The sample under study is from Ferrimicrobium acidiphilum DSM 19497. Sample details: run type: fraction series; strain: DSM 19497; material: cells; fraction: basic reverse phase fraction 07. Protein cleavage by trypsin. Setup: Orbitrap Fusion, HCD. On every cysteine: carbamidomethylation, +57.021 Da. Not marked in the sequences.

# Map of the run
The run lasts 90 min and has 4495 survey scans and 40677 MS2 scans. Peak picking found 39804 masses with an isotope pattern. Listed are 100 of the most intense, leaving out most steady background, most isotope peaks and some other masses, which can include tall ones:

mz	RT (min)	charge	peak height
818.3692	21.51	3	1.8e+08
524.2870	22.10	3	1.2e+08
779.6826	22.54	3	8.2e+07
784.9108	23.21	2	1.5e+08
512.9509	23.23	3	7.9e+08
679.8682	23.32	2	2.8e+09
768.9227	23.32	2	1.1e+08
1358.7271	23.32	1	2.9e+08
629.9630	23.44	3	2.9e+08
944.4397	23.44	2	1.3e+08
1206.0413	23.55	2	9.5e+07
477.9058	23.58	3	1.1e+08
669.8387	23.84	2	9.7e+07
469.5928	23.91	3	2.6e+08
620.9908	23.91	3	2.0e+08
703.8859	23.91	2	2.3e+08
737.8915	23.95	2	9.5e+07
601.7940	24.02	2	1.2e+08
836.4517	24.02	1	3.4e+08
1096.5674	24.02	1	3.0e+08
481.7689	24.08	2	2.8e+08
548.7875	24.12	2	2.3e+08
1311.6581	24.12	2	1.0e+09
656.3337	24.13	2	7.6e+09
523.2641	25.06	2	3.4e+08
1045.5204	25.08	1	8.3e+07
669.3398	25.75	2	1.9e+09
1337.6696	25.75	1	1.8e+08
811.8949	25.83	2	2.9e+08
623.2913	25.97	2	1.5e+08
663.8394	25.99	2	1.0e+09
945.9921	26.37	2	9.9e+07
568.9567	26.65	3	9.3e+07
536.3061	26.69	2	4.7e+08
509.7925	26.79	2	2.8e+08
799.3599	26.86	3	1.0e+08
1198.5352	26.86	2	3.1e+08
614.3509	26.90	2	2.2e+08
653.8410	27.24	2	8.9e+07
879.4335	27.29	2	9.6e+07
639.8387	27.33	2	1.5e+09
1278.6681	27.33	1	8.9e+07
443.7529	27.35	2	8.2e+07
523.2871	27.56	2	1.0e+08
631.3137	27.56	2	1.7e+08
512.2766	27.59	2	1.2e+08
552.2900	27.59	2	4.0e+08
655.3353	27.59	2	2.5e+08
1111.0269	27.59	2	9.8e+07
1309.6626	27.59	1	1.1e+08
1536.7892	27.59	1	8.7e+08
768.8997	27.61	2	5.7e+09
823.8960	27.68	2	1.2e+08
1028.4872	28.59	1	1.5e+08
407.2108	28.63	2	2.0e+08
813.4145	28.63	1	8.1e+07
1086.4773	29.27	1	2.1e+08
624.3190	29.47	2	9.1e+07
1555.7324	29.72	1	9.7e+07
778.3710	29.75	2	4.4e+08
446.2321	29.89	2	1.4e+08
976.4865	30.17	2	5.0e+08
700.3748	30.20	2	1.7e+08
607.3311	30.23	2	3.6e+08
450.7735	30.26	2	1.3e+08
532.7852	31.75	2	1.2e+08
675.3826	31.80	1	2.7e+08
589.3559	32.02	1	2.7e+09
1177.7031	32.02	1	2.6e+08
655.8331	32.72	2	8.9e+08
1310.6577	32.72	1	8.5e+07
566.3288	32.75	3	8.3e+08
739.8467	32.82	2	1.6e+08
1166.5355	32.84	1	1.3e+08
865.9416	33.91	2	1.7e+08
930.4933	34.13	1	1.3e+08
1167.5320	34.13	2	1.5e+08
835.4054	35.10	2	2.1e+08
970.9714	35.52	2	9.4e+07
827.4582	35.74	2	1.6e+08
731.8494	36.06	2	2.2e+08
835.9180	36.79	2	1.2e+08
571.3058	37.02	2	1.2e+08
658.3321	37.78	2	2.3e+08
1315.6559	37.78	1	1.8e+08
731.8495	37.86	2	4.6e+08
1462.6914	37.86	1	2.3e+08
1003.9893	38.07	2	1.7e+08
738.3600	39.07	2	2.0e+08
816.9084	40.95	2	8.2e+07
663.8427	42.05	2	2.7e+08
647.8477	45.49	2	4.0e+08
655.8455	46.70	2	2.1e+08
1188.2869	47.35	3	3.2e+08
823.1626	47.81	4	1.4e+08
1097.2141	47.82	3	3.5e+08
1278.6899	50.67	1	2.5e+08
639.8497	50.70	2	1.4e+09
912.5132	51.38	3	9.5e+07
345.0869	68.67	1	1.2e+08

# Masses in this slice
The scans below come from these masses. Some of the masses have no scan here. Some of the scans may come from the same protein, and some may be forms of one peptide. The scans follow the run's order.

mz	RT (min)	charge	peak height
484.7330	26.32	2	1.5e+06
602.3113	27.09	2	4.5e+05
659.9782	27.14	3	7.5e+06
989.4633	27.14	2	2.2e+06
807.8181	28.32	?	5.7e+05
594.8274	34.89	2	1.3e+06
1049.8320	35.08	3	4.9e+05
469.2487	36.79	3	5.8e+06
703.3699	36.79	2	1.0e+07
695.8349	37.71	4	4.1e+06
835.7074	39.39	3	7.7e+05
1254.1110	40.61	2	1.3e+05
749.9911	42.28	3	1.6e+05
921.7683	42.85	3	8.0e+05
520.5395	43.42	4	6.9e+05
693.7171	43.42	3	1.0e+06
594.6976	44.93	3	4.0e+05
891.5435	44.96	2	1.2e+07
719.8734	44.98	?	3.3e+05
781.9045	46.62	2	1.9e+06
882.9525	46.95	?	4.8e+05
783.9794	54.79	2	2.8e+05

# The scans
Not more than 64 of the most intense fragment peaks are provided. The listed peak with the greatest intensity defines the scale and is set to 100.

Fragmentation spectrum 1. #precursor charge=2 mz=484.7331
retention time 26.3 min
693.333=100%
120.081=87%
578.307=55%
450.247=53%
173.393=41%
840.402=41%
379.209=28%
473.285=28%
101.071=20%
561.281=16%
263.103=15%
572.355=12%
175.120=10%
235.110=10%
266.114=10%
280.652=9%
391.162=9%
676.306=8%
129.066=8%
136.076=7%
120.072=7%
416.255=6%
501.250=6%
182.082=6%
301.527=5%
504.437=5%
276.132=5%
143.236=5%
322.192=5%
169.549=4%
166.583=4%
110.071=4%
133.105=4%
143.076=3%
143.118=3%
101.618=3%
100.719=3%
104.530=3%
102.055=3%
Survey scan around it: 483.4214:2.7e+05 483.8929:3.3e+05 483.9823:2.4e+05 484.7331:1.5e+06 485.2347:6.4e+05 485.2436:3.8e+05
First choice: GAFDQAGFR - high
Ion assignments: 175.120 y1; 322.192 y2; 379.209 y3; 450.247 y4; 578.307 y5; 693.333 y6; 840.402 y7; 129.066 b2; 276.132 b3; 391.162 b4; 561.281 y5-NH3; 676.306 y6-NH3; 101.071 a2; 235.110 internal FD-CO; 263.103 internal FD; 120.081 imm. F

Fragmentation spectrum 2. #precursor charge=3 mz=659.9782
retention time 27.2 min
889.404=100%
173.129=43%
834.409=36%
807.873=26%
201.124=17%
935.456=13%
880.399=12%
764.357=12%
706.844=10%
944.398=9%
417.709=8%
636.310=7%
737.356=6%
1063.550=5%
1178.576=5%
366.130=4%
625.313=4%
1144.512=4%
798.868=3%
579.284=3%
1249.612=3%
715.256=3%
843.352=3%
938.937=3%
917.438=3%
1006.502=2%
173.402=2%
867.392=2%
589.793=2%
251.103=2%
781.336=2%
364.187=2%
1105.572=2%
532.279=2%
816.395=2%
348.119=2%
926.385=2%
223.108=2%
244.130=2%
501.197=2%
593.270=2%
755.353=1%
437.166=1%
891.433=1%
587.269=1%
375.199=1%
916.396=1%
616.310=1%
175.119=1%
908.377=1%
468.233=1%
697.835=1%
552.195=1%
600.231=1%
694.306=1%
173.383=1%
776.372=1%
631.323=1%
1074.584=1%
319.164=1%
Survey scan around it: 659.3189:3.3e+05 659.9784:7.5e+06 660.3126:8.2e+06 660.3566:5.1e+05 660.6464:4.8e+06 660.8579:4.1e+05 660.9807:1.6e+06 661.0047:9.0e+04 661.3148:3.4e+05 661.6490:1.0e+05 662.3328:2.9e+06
First choice: TVYSDYADKTPTGGFAER - high
Ion assignments: 175.119 y1; 375.199 y3; 579.284 y5; 636.310 y6; 737.356 y7; 834.409 y8; 417.709 y8++; 935.456 y9; 468.233 y9++; 1063.550 y10; 532.279 y10++; 1178.576 y11; 589.793 y11++; 1249.612 y12; 625.313 y12++; 706.844 y13++; 764.357 y14++; 807.873 y15++; 889.404 y16++; 593.270 y16+++; 938.937 y17++; 201.124 b2; 364.187 b3; 1144.512 b10; 816.395 y8-H2O; 917.438 y9-H2O; 616.310 y12-H2O++; 697.835 y13-H2O++; 755.353 y14-H2O++; 798.868 y15-H2O++; 880.399 y16-H2O++; 173.129 a2; 223.108 internal YS-CO; 244.130 internal DK; 251.103 internal YS; 348.119 internal YSD-H2O; 366.130 internal YSD; 437.166 internal SDYA

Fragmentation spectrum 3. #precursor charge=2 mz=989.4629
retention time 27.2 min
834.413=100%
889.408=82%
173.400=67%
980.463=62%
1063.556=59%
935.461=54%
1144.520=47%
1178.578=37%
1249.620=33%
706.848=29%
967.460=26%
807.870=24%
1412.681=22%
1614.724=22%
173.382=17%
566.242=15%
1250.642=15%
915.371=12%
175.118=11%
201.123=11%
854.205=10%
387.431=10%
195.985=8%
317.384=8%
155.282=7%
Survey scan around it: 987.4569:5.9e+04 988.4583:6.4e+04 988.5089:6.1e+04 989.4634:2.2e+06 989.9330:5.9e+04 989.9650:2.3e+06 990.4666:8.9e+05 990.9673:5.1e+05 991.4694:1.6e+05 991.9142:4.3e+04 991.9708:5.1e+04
The same neutral mass as scan 2, at another charge and at about the same time. The peaks in common include scan 2's y8, y9, y10, y11, y12, y13++, y15++ and y16++.
First choice: TVYSDYADKTPTGGFAER - high
Ion assignments: 175.118 y1; 834.413 y8; 935.461 y9; 1063.556 y10; 1178.578 y11; 1249.620 y12; 1412.681 y13; 706.848 y13++; 1614.724 y15; 807.870 y15++; 889.408 y16++; 201.123 b2; 566.242 b5; 915.371 b8; 1144.520 b10; 980.463 precursor-H2O++

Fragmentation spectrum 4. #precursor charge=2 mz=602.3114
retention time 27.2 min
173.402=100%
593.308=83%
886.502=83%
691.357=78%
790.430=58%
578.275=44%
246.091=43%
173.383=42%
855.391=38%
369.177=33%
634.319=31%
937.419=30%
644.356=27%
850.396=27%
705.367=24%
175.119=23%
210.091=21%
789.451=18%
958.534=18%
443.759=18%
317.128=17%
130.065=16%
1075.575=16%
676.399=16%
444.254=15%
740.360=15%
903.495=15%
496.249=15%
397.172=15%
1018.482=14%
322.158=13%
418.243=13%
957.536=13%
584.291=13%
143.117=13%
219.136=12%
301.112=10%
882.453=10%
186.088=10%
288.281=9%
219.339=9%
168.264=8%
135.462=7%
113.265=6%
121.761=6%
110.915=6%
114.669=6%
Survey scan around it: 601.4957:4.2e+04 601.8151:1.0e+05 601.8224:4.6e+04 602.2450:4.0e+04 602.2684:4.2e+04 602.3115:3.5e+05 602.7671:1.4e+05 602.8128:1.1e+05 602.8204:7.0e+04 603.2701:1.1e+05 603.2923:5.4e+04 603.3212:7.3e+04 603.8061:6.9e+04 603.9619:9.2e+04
First choice: QGDIVLCGVSR - high
Ion assignments: 175.119 y1; 418.243 y4; 578.275 y5; 691.357 y6; 790.430 y7; 903.495 y8; 1075.575 y10; 186.088 b2; 301.112 b3; 397.172 b4-NH3; 496.249 b5-NH3; 593.308 precursor-H2O++; 317.128 internal CGV

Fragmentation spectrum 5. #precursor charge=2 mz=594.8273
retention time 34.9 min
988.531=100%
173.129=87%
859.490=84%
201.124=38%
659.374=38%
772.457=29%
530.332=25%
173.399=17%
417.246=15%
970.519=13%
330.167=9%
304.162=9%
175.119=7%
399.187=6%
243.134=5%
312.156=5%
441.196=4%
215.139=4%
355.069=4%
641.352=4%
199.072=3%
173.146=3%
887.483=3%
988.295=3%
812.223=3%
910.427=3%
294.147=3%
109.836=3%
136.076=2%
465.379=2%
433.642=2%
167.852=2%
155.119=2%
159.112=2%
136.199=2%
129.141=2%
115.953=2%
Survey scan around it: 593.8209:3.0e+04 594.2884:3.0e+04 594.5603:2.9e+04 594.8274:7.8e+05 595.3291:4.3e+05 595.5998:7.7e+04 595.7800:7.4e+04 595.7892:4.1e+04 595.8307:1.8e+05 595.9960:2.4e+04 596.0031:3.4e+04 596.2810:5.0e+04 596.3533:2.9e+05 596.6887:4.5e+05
First choice: SLESLEILER - high
Ion assignments: 175.119 y1; 304.162 y2; 417.246 y3; 530.332 y4; 659.374 y5; 772.457 y6; 859.490 y7; 988.531 y8; 201.124 b2; 330.167 b3; 970.519 y8-H2O; 312.156 b3-H2O; 399.187 b4-H2O; 173.129 a2; 215.139 internal LE-CO; 243.134 internal LE

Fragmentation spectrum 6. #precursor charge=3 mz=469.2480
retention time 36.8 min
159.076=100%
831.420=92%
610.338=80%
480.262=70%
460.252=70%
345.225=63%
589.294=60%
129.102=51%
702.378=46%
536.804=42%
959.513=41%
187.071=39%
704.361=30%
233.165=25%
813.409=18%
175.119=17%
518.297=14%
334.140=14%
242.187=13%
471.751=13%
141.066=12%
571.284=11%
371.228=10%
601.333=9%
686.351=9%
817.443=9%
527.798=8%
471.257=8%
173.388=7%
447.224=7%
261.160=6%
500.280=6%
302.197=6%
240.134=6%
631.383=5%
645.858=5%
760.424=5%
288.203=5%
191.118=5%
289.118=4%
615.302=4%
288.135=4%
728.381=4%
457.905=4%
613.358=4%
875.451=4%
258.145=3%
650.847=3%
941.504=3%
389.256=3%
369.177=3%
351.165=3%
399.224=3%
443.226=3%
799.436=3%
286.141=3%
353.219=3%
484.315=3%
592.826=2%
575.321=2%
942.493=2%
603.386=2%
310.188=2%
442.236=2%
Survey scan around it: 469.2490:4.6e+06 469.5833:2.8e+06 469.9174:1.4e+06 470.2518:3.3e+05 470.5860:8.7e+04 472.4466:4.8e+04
First choice: DAFLKEIEDGIR - high
Ion assignments: 175.119 y1; 288.203 y2; 345.225 y3; 460.252 y4; 589.294 y5; 702.378 y6; 831.420 y7; 959.513 y8; 480.262 y8++; 536.804 y9++; 610.338 y10++; 645.858 y11++; 187.071 b2; 334.140 b3; 447.224 b4; 575.321 b5; 704.361 b6; 817.443 b7; 442.236 y4-H2O; 443.226 y4-NH3; 571.284 y5-H2O; 813.409 y7-H2O; 941.504 y8-H2O; 942.493 y8-NH3; 471.257 y8-H2O++; 471.751 y8-NH3++; 527.798 y9-H2O++; 601.333 y10-H2O++; 686.351 b6-H2O; 799.436 b7-H2O; 159.076 a2; 233.165 internal FL-CO; 240.134 internal KE-H2O; 242.187 internal LK; 258.145 internal KE; 261.160 internal FL; 286.141 internal DGI; 353.219 internal LKE-H2O; 371.228 internal LKE; 389.256 internal FLK; 484.315 internal LKEI; 518.297 internal FLKE

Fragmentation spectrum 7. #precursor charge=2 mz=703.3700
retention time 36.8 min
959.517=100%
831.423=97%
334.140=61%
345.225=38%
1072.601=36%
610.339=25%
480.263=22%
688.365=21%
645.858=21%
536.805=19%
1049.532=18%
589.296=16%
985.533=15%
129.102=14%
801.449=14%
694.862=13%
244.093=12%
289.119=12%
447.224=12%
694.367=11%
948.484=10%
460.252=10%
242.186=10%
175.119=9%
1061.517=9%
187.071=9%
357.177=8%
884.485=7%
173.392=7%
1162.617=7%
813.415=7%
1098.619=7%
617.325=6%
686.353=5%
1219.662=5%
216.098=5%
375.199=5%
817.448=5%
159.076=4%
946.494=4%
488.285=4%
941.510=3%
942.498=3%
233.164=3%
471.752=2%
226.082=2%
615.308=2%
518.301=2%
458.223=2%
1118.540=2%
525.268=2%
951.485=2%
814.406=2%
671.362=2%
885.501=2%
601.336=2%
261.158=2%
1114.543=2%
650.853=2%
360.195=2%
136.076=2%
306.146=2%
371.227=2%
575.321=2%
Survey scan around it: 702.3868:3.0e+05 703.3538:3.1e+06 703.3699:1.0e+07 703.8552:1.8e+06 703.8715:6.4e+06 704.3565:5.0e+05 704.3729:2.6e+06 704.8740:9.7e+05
The same neutral mass as scan 6, in a different charge state and at about the same time. Shared peaks include that scan's y4, y5, y7, y8, y8++, y9++, y10++ and y11++.
First choice: DAFLKEIEDGIR - high
Ion assignments: 175.119 y1; 345.225 y3; 460.252 y4; 589.296 y5; 831.423 y7; 959.517 y8; 480.263 y8++; 1072.601 y9; 536.805 y9++; 1219.662 y10; 610.339 y10++; 645.858 y11++; 187.071 b2; 334.140 b3; 447.224 b4; 575.321 b5; 817.448 b7; 946.494 b8; 1061.517 b9; 1118.540 b10; 813.415 y7-H2O; 941.510 y8-H2O; 942.498 y8-NH3; 471.752 y8-NH3++; 601.336 y10-H2O++; 686.353 b6-H2O; 159.076 a2; 306.146 a3; 694.367 precursor-H2O++; 694.862 precursor-NH3++; 233.164 internal FL-CO; 242.186 internal LK; 261.158 internal FL; 371.227 internal LKE; 518.301 internal FLKE
Likely co-fragmented peptide: NELTM[+15.9949]IAEIAER (2+, m/z 703.35): 244.093 b2; 357.177 b3; 375.199 y3; 458.223 b4; 488.285 y4; 617.325 y5; 688.365 y6; 801.449 y7; 948.484 y8; 1049.532 y9; 1162.617 y10

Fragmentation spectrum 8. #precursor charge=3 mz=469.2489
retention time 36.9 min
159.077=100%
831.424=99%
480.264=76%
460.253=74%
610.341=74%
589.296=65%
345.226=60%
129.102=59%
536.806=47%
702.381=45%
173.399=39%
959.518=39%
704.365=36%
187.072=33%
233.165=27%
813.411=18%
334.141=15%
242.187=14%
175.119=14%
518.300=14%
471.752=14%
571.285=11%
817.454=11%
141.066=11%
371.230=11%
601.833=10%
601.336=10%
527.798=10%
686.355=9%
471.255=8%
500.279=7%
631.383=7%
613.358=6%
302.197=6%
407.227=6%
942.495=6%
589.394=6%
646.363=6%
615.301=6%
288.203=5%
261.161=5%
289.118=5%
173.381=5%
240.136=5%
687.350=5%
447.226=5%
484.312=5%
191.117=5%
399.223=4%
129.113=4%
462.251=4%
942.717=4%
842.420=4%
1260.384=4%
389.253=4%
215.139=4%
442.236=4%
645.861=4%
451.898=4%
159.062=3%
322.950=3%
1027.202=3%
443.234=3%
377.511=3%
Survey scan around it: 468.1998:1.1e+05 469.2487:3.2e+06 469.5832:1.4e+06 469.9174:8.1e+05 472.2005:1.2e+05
The same neutral mass as scan 7, at another charge and at about the same time. The peaks in common include that scan's y4, y5, y7, y8, y8++, y9++, y10++ and y11++.
First choice: DAFLKEIEDGIR - high
Ion assignments: 175.119 y1; 288.203 y2; 345.226 y3; 460.253 y4; 589.296 y5; 702.381 y6; 831.424 y7; 959.518 y8; 480.264 y8++; 536.806 y9++; 610.341 y10++; 407.227 y10+++; 645.861 y11++; 187.072 b2; 334.141 b3; 447.226 b4; 704.365 b6; 817.454 b7; 571.285 y5-H2O; 813.411 y7-H2O; 942.495 y8-NH3; 471.255 y8-H2O++; 471.752 y8-NH3++; 527.798 y9-H2O++; 601.336 y10-H2O++; 686.355 b6-H2O; 159.077 a2; 233.165 internal FL-CO; 242.187 internal LK; 261.161 internal FL; 371.230 internal LKE; 484.312 internal LKEI; 518.300 internal FLKE; 129.113 imm. R; 601.833 y10-H2O++ isotope; 646.363 y11++ isotope

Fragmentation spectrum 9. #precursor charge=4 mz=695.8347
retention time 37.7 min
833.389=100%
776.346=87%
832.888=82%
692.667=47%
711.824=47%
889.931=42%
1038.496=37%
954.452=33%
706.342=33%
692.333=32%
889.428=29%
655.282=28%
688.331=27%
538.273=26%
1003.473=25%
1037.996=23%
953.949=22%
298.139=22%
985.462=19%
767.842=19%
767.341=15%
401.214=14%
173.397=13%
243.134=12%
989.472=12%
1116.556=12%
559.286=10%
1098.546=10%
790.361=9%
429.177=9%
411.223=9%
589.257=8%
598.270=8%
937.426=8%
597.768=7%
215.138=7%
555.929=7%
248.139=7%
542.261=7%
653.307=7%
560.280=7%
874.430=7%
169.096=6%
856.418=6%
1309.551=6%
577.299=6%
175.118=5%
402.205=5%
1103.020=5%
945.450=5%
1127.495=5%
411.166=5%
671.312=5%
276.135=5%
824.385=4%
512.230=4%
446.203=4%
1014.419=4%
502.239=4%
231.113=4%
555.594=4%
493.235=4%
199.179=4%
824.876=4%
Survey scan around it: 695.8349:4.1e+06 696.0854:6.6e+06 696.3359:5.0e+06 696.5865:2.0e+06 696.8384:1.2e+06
First choice: QFTSLEPAEIIEIDQEFHDHPER - high
Ion assignments: 175.118 y1; 401.214 y3; 538.273 y4; 653.307 y5; 790.361 y6; 937.426 y7; 597.768 y9++; 1309.551 y10; 655.282 y10++; 711.824 y11++; 776.346 y12++; 832.888 y13++; 555.594 y13+++; 889.428 y14++; 953.949 y15++; 989.472 y16++; 1037.996 y17++; 692.333 y17+++; 276.135 b2; 577.299 b5; 706.342 b6; 874.430 b8; 1003.473 b9; 1116.556 b10; 589.257 y9-NH3++; 767.341 y12-H2O++; 446.203 b4-H2O; 559.286 b5-H2O; 688.331 b6-H2O; 856.418 b8-H2O; 985.462 b9-H2O; 1098.546 b10-H2O; 248.139 a2; 169.096 internal PA; 215.138 internal LE-CO; 243.134 internal LE; 298.139 internal EPA; 411.223 internal LEPA; 555.929 y13+++ isotope; 598.270 y9++ isotope; 692.667 y17+++ isotope; 767.842 y12-H2O++ isotope; 833.389 y13++ isotope; 889.931 y14++ isotope; 954.452 y15++ isotope; 1038.496 y17++ isotope

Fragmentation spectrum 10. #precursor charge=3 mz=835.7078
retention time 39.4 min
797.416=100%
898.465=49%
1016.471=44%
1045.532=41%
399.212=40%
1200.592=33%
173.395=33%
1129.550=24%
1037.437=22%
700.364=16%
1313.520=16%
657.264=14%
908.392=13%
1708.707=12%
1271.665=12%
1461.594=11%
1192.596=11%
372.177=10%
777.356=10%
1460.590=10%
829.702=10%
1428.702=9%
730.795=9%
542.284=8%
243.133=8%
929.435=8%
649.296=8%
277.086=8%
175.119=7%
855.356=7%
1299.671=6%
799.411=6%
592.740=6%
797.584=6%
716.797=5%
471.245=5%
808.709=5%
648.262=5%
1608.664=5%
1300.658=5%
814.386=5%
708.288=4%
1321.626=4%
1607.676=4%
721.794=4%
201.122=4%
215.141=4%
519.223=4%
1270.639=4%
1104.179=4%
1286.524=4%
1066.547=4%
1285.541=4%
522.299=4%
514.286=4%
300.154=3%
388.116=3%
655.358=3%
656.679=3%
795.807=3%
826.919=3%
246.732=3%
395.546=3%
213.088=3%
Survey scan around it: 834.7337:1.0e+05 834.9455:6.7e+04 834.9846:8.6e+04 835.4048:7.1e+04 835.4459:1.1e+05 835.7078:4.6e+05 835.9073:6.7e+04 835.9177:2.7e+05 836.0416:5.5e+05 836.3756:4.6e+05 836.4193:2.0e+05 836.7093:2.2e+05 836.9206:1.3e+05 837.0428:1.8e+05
First choice: TREFDQMEM[+15.9949]EFFTPPELADR - high
Ion assignments: 175.119 y1; 700.364 y6; 797.416 y7; 399.212 y7++; 898.465 y8; 1045.532 y9; 1192.596 y10; 1321.626 y11; 649.296 b5; 777.356 b6; 908.392 b7; 1037.437 b8; 519.223 b8++; 592.740 b9++; 1313.520 b10; 657.264 b10++; 1460.590 b11; 730.795 b11++; 1708.707 b13; 648.262 b10-H2O++; 721.794 b11-H2O++; 795.807 b12-NH3++; 829.702 precursor-H2O+++; 277.086 internal EM[+15.9949]; 300.154 internal LAD; 1461.594 b11 isotope
Likely co-fragmented peptide: LEEVALSDEYFISR (2+, m/z 835.92): 243.133 b2; 372.177 b3; 471.245 b4; 542.284 b5; 929.435 y7; 1016.471 y8; 1129.550 y9; 1200.592 y10; 1428.702 y12

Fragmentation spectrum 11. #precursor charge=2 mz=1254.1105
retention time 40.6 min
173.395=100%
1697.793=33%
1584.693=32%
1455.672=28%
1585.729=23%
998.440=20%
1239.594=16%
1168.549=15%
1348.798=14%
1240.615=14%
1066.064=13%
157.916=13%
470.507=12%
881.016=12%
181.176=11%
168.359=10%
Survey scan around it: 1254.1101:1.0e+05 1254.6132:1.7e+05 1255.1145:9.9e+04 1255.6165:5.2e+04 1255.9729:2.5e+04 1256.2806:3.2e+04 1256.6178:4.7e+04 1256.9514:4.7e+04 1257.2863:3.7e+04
First choice: LSLNGPEVIESEAGIYEIDSTDR - fairly high
Ion assignments: 998.440 y8; 1168.549 y10; 1239.594 y11; 1455.672 y13; 1584.693 y14; 1697.793 y15

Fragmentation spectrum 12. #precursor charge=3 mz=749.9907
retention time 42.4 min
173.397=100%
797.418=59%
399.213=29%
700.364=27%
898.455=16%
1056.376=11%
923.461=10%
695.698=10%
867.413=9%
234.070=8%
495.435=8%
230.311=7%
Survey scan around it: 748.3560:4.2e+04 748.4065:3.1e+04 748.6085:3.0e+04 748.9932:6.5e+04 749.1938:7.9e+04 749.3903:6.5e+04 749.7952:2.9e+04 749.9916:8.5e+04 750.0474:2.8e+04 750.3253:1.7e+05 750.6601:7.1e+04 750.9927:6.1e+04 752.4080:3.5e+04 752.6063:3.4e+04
First choice: EFDQM[+15.9949]EMEFFTPPELADR - very low or EFDQMEM[+15.9949]EFFTPPELADR - very low
The peaks do not settle the modification site.
Ion assignments (first sequence): 700.364 y6; 797.418 y7; 399.213 y7++; 1056.376 b8

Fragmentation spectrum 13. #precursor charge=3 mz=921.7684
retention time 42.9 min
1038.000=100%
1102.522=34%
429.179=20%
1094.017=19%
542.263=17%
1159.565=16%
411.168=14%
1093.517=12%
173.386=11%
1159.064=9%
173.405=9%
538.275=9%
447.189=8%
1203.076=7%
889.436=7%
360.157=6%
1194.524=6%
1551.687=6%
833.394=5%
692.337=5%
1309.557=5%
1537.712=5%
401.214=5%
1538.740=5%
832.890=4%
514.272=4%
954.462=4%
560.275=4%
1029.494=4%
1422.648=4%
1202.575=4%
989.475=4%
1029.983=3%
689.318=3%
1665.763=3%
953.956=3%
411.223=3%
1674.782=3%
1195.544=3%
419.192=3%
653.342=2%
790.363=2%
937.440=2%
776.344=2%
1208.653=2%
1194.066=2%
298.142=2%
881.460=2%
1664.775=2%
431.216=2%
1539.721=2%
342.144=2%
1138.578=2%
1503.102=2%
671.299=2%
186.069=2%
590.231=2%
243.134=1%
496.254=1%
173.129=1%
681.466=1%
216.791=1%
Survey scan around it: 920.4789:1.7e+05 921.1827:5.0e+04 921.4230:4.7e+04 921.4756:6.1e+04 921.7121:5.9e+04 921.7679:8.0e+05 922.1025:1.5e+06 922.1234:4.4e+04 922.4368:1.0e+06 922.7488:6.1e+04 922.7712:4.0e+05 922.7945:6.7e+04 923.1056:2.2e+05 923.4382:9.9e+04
Relative to scan 9, this peptide measures about 17.03 Da lighter. Recurring here: that scan's y7, y10, y12++, y13++, y14++, y15++, y16++ and y17++. Shifted by that mass: scan 9's b5 to 560.275, b6 to 689.318.
First choice: [-17.0265]-QFTSLEPAEIIEIDQEFHDHPER - high
Ion assignments: 401.214 y3; 538.275 y4; 790.363 y6; 937.440 y7; 1194.524 y9; 1309.557 y10; 1422.648 y11; 1551.687 y12; 776.344 y12++; 1664.775 y13; 832.890 y13++; 889.436 y14++; 953.956 y15++; 989.475 y16++; 1038.000 y17++; 1102.522 y18++; 1159.064 y19++; 1202.575 y20++; 360.157 b3; 447.189 b4; 560.275 b5; 689.318 b6; 1029.494 y17-NH3++; 1093.517 y18-H2O++; 1094.017 y18-NH3++; 1194.066 y20-NH3++; 342.144 b3-H2O; 429.179 b4-H2O; 542.263 b5-H2O; 419.192 a4; 243.134 internal LE; 298.142 internal EPA; 411.223 internal LEPA; 431.216 internal TSLE; 833.394 y13++ isotope; 954.462 y15++ isotope; 1159.565 y19++ isotope; 1203.076 y20++ isotope

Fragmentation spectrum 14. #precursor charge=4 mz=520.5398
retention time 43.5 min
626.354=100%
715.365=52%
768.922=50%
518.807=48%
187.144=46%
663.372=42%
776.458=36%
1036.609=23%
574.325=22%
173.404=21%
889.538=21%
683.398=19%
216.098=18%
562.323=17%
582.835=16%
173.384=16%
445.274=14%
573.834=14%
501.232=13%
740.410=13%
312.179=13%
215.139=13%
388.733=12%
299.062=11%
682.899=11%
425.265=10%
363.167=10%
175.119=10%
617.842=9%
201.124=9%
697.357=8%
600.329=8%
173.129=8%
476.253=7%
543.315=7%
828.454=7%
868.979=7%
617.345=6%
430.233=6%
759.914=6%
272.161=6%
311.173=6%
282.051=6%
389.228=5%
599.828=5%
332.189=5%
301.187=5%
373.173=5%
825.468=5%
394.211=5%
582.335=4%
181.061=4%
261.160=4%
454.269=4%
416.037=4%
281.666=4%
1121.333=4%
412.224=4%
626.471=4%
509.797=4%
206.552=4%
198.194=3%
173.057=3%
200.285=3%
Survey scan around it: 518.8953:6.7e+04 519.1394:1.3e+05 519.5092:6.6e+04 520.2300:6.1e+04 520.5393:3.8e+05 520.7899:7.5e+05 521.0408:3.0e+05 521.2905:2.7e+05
First choice: TLGASLGDISQFLITHIHR - high
Ion assignments: 175.119 y1; 312.179 y2; 425.265 y3; 562.323 y4; 281.666 y4++; 663.372 y5; 332.189 y5++; 776.458 y6; 388.733 y6++; 889.538 y7; 445.274 y7++; 1036.609 y8; 518.807 y8++; 582.835 y9++; 626.354 y10++; 682.899 y11++; 740.410 y12++; 768.922 y13++; 825.468 y14++; 868.979 y15++; 215.139 b2; 272.161 b3; 430.233 b5; 543.315 b6; 600.329 b7; 715.365 b8; 828.454 b9; 509.797 y8-H2O++; 573.834 y9-H2O++; 574.325 y9-NH3++; 617.345 y10-H2O++; 617.842 y10-NH3++; 759.914 y13-H2O++; 412.224 b5-H2O; 582.335 b7-H2O; 697.357 b8-H2O; 187.144 a2; 173.057 internal GD; 173.129 internal SL-CO; 201.124 internal SL; 216.098 internal SQ; 261.160 internal FL; 363.167 internal SQF; 373.173 internal SLGD; 476.253 internal ISQF

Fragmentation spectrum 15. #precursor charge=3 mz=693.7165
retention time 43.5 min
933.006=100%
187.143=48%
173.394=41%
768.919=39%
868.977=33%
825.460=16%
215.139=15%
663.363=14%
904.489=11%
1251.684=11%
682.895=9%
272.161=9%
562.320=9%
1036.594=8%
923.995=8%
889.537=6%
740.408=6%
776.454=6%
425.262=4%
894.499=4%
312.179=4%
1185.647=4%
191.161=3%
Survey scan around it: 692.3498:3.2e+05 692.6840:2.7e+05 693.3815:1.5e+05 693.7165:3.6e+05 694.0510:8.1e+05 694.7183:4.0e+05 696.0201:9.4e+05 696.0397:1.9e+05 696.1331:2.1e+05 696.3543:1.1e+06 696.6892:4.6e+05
The same neutral mass as scan 14, in a different charge state and at about the same time. Recurring here: that scan's y5, y6, y7, y11++, y12++, y13++, y14++ and y15++.
First choice: TLGASLGDISQFLITHIHR - high
Ion assignments: 312.179 y2; 425.262 y3; 562.320 y4; 663.363 y5; 776.454 y6; 889.537 y7; 682.895 y11++; 740.408 y12++; 768.919 y13++; 825.460 y14++; 868.977 y15++; 904.489 y16++; 933.006 y17++; 215.139 b2; 272.161 b3; 923.995 y17-H2O++; 187.143 a2

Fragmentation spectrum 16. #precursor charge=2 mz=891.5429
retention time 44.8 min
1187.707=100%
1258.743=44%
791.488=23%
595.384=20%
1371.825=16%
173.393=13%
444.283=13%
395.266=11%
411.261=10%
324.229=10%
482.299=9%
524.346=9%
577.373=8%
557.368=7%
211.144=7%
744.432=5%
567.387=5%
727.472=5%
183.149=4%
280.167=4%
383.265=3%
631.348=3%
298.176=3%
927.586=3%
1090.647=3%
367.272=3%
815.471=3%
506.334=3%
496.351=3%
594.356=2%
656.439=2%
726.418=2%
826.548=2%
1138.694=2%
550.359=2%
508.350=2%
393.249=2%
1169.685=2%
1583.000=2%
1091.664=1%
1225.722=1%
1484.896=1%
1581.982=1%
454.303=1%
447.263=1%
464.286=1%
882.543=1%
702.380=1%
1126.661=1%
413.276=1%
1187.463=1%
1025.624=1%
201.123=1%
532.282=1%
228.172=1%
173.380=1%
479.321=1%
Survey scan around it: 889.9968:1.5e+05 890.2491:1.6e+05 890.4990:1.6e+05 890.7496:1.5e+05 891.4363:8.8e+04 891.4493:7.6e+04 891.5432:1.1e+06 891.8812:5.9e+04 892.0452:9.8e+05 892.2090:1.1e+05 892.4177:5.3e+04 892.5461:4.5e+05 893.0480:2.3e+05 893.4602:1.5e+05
First choice: LSPLLAPYTVAVLPLSK - high
Ion assignments: 444.283 y4; 557.368 y5; 656.439 y6; 727.472 y7; 826.548 y8; 927.586 y9; 1090.647 y10; 1187.707 y11; 594.356 y11++; 1258.743 y12; 1371.825 y13; 1484.896 y14; 1581.982 y15; 791.488 y15++; 201.123 b2; 298.176 b3; 411.261 b4; 524.346 b5; 595.384 b6; 1126.661 b11; 1225.722 b12; 1169.685 y11-H2O; 280.167 b3-H2O; 393.249 b4-H2O; 506.334 b5-H2O; 577.373 b6-H2O; 383.265 a4; 496.351 a5; 567.387 a6; 882.543 precursor-H2O++; 183.149 internal PL-CO; 211.144 internal PL; 324.229 internal PLL; 395.266 internal PLLA; 532.282 internal PYTVA; 631.348 internal PYTVAV

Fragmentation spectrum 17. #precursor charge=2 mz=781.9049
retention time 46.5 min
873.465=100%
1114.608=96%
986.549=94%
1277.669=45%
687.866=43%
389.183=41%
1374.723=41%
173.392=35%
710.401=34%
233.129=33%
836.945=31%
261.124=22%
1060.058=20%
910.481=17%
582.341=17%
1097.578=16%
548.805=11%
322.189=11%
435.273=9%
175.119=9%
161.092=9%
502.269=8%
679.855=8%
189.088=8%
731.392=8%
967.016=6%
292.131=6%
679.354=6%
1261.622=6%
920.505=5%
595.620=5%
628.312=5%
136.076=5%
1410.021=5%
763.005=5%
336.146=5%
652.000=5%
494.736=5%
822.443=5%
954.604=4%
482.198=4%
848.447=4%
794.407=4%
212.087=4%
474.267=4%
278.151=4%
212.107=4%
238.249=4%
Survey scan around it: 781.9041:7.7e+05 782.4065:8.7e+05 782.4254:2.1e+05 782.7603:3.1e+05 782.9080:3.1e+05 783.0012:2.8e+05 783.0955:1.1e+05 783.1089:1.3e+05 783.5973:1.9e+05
First choice: TSPYQLYQFLFR - high
Ion assignments: 175.119 y1; 322.189 y2; 435.273 y3; 582.341 y4; 710.401 y5; 873.465 y6; 986.549 y7; 1114.608 y8; 1277.669 y9; 1374.723 y10; 687.866 y10++; 189.088 b2; 1097.578 y8-NH3; 679.354 y10-NH3++; 161.092 a2; 233.129 internal PY-CO; 261.124 internal PY; 292.131 internal YQ; 389.183 internal PYQ; 502.269 internal PYQL; 136.076 imm. Y; 679.855 y10-NH3++ isotope

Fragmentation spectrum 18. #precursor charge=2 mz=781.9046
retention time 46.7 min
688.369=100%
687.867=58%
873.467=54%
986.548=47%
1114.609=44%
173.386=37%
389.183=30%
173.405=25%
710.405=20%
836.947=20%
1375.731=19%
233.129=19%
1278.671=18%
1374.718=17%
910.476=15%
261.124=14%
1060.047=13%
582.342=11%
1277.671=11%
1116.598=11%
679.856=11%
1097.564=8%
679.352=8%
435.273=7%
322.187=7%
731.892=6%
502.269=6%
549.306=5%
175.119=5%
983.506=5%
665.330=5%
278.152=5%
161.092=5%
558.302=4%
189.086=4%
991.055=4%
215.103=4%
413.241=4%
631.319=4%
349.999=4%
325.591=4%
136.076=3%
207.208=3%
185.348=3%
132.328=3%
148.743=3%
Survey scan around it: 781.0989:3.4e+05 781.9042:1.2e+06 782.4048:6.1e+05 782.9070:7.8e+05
Same precursor as scan 17 and at about the same time. Shared peaks include that scan's y4, y5, y6, y7, y8, y9, y10 and y10++.
First choice: TSPYQLYQFLFR - high
Ion assignments: 175.119 y1; 322.187 y2; 435.273 y3; 582.342 y4; 710.405 y5; 873.467 y6; 986.548 y7; 1114.609 y8; 1277.671 y9; 1374.718 y10; 687.867 y10++; 189.086 b2; 1097.564 y8-NH3; 679.352 y10-NH3++; 161.092 a2; 233.129 internal PY-CO; 261.124 internal PY; 389.183 internal PYQ; 502.269 internal PYQL; 665.330 internal PYQLY; 136.076 imm. Y; 679.856 y10-NH3++ isotope; 1375.731 y10 isotope

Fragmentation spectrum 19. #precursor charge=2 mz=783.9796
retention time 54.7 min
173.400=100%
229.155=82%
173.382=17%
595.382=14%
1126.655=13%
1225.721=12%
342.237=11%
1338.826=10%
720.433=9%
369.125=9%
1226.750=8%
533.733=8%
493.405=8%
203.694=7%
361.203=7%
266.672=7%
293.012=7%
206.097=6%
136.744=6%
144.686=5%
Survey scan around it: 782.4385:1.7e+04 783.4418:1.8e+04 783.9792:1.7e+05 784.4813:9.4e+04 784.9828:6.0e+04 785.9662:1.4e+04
Relative to scan 16, this peptide measures about 215.13 Da lighter. Shared peaks include scan 16's b6, b11 and b12. Moved by the same mass: scan 16's y4 to 229.155 (y2 here), y5 to 342.237 (y3 here).
First choice: LSPLLAPYTVAVLPL - fairly high
Ion assignments: 229.155 y2; 342.237 y3; 595.382 b6; 1126.655 b11; 1225.721 b12

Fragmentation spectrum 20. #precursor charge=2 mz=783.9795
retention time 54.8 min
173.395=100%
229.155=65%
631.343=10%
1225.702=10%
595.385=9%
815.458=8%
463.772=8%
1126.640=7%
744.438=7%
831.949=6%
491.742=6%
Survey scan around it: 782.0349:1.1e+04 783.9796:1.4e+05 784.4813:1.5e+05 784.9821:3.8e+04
The same precursor as scan 19 and at about the same time. The peaks in common include scan 19's b6, b11, b12 and y2.
First choice: LSPLLAPYTVAVLPL - fairly high
Ion assignments: 229.155 y2; 595.385 b6; 1126.640 b11; 1225.702 b12; 631.343 internal PYTVAV

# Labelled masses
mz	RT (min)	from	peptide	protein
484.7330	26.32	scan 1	GAFDQAGFR	rapA
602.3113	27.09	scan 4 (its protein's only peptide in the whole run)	QGDIVLCGVSR	Uncharacterized protein (A0A0D8FUX1) (rests on one peptide)
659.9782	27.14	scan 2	TVYSDYADKTPTGGFAER	senX3
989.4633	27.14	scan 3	TVYSDYADKTPTGGFAER	senX3
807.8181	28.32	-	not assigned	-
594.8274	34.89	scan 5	SLESLEILER	madC
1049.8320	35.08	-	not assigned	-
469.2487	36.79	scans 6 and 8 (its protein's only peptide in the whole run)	DAFLKEIEDGIR	MarR family protein (A0A0D8FSY4) (rests on one peptide)
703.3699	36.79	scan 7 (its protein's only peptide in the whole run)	DAFLKEIEDGIR	MarR family protein (A0A0D8FSY4) (rests on one peptide)
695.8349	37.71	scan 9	QFTSLEPAEIIEIDQEFHDHPER	tyrS1
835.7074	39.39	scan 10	TREFDQMEM[+15.9949]EFFTPPELADR	glyQS
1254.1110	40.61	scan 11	LSLNGPEVIESEAGIYEIDSTDR	madC
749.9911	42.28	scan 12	EFDQM[+15.9949]EMEFFTPPELADR (only a guess)	glyQS, if the peptide is right
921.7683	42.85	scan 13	[-17.0265]-QFTSLEPAEIIEIDQEFHDHPER	tyrS1
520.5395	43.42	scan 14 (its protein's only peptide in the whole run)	TLGASLGDISQFLITHIHR	gloB2 (rests on one peptide)
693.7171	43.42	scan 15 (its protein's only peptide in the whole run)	TLGASLGDISQFLITHIHR	gloB2 (rests on one peptide)
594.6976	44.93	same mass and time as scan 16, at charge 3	LSPLLAPYTVAVLPLSK	glyQS
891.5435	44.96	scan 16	LSPLLAPYTVAVLPLSK	glyQS
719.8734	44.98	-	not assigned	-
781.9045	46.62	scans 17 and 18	TSPYQLYQFLFR	tyrS1
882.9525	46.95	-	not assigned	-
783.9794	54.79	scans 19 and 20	LSPLLAPYTVAVLPL	glyQS

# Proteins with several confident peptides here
- Scans 5 and 11: 2 peptides of Malonyl-S-ACP:biotin-protein carboxyltransferase MADC (madC, A0A0D8FTA5). These scans cover residues 196-218 and 470-479 of its 562 residues.
- Scans 9, 13, 17 and 18: 2 peptides of Tyrosine--tRNA ligase (tyrS1, A0A0D8FRA5). These scans cover residues 244-255 and 267-289 of its 426 residues.
- Scans 10, 16, 19 and 20: 3 peptides of Glycine--tRNA ligase (glyQS, A0A0D8FUN0). These scans cover residues 189-208 and 333-349 of its 444 residues. Scan 12 may belong here too.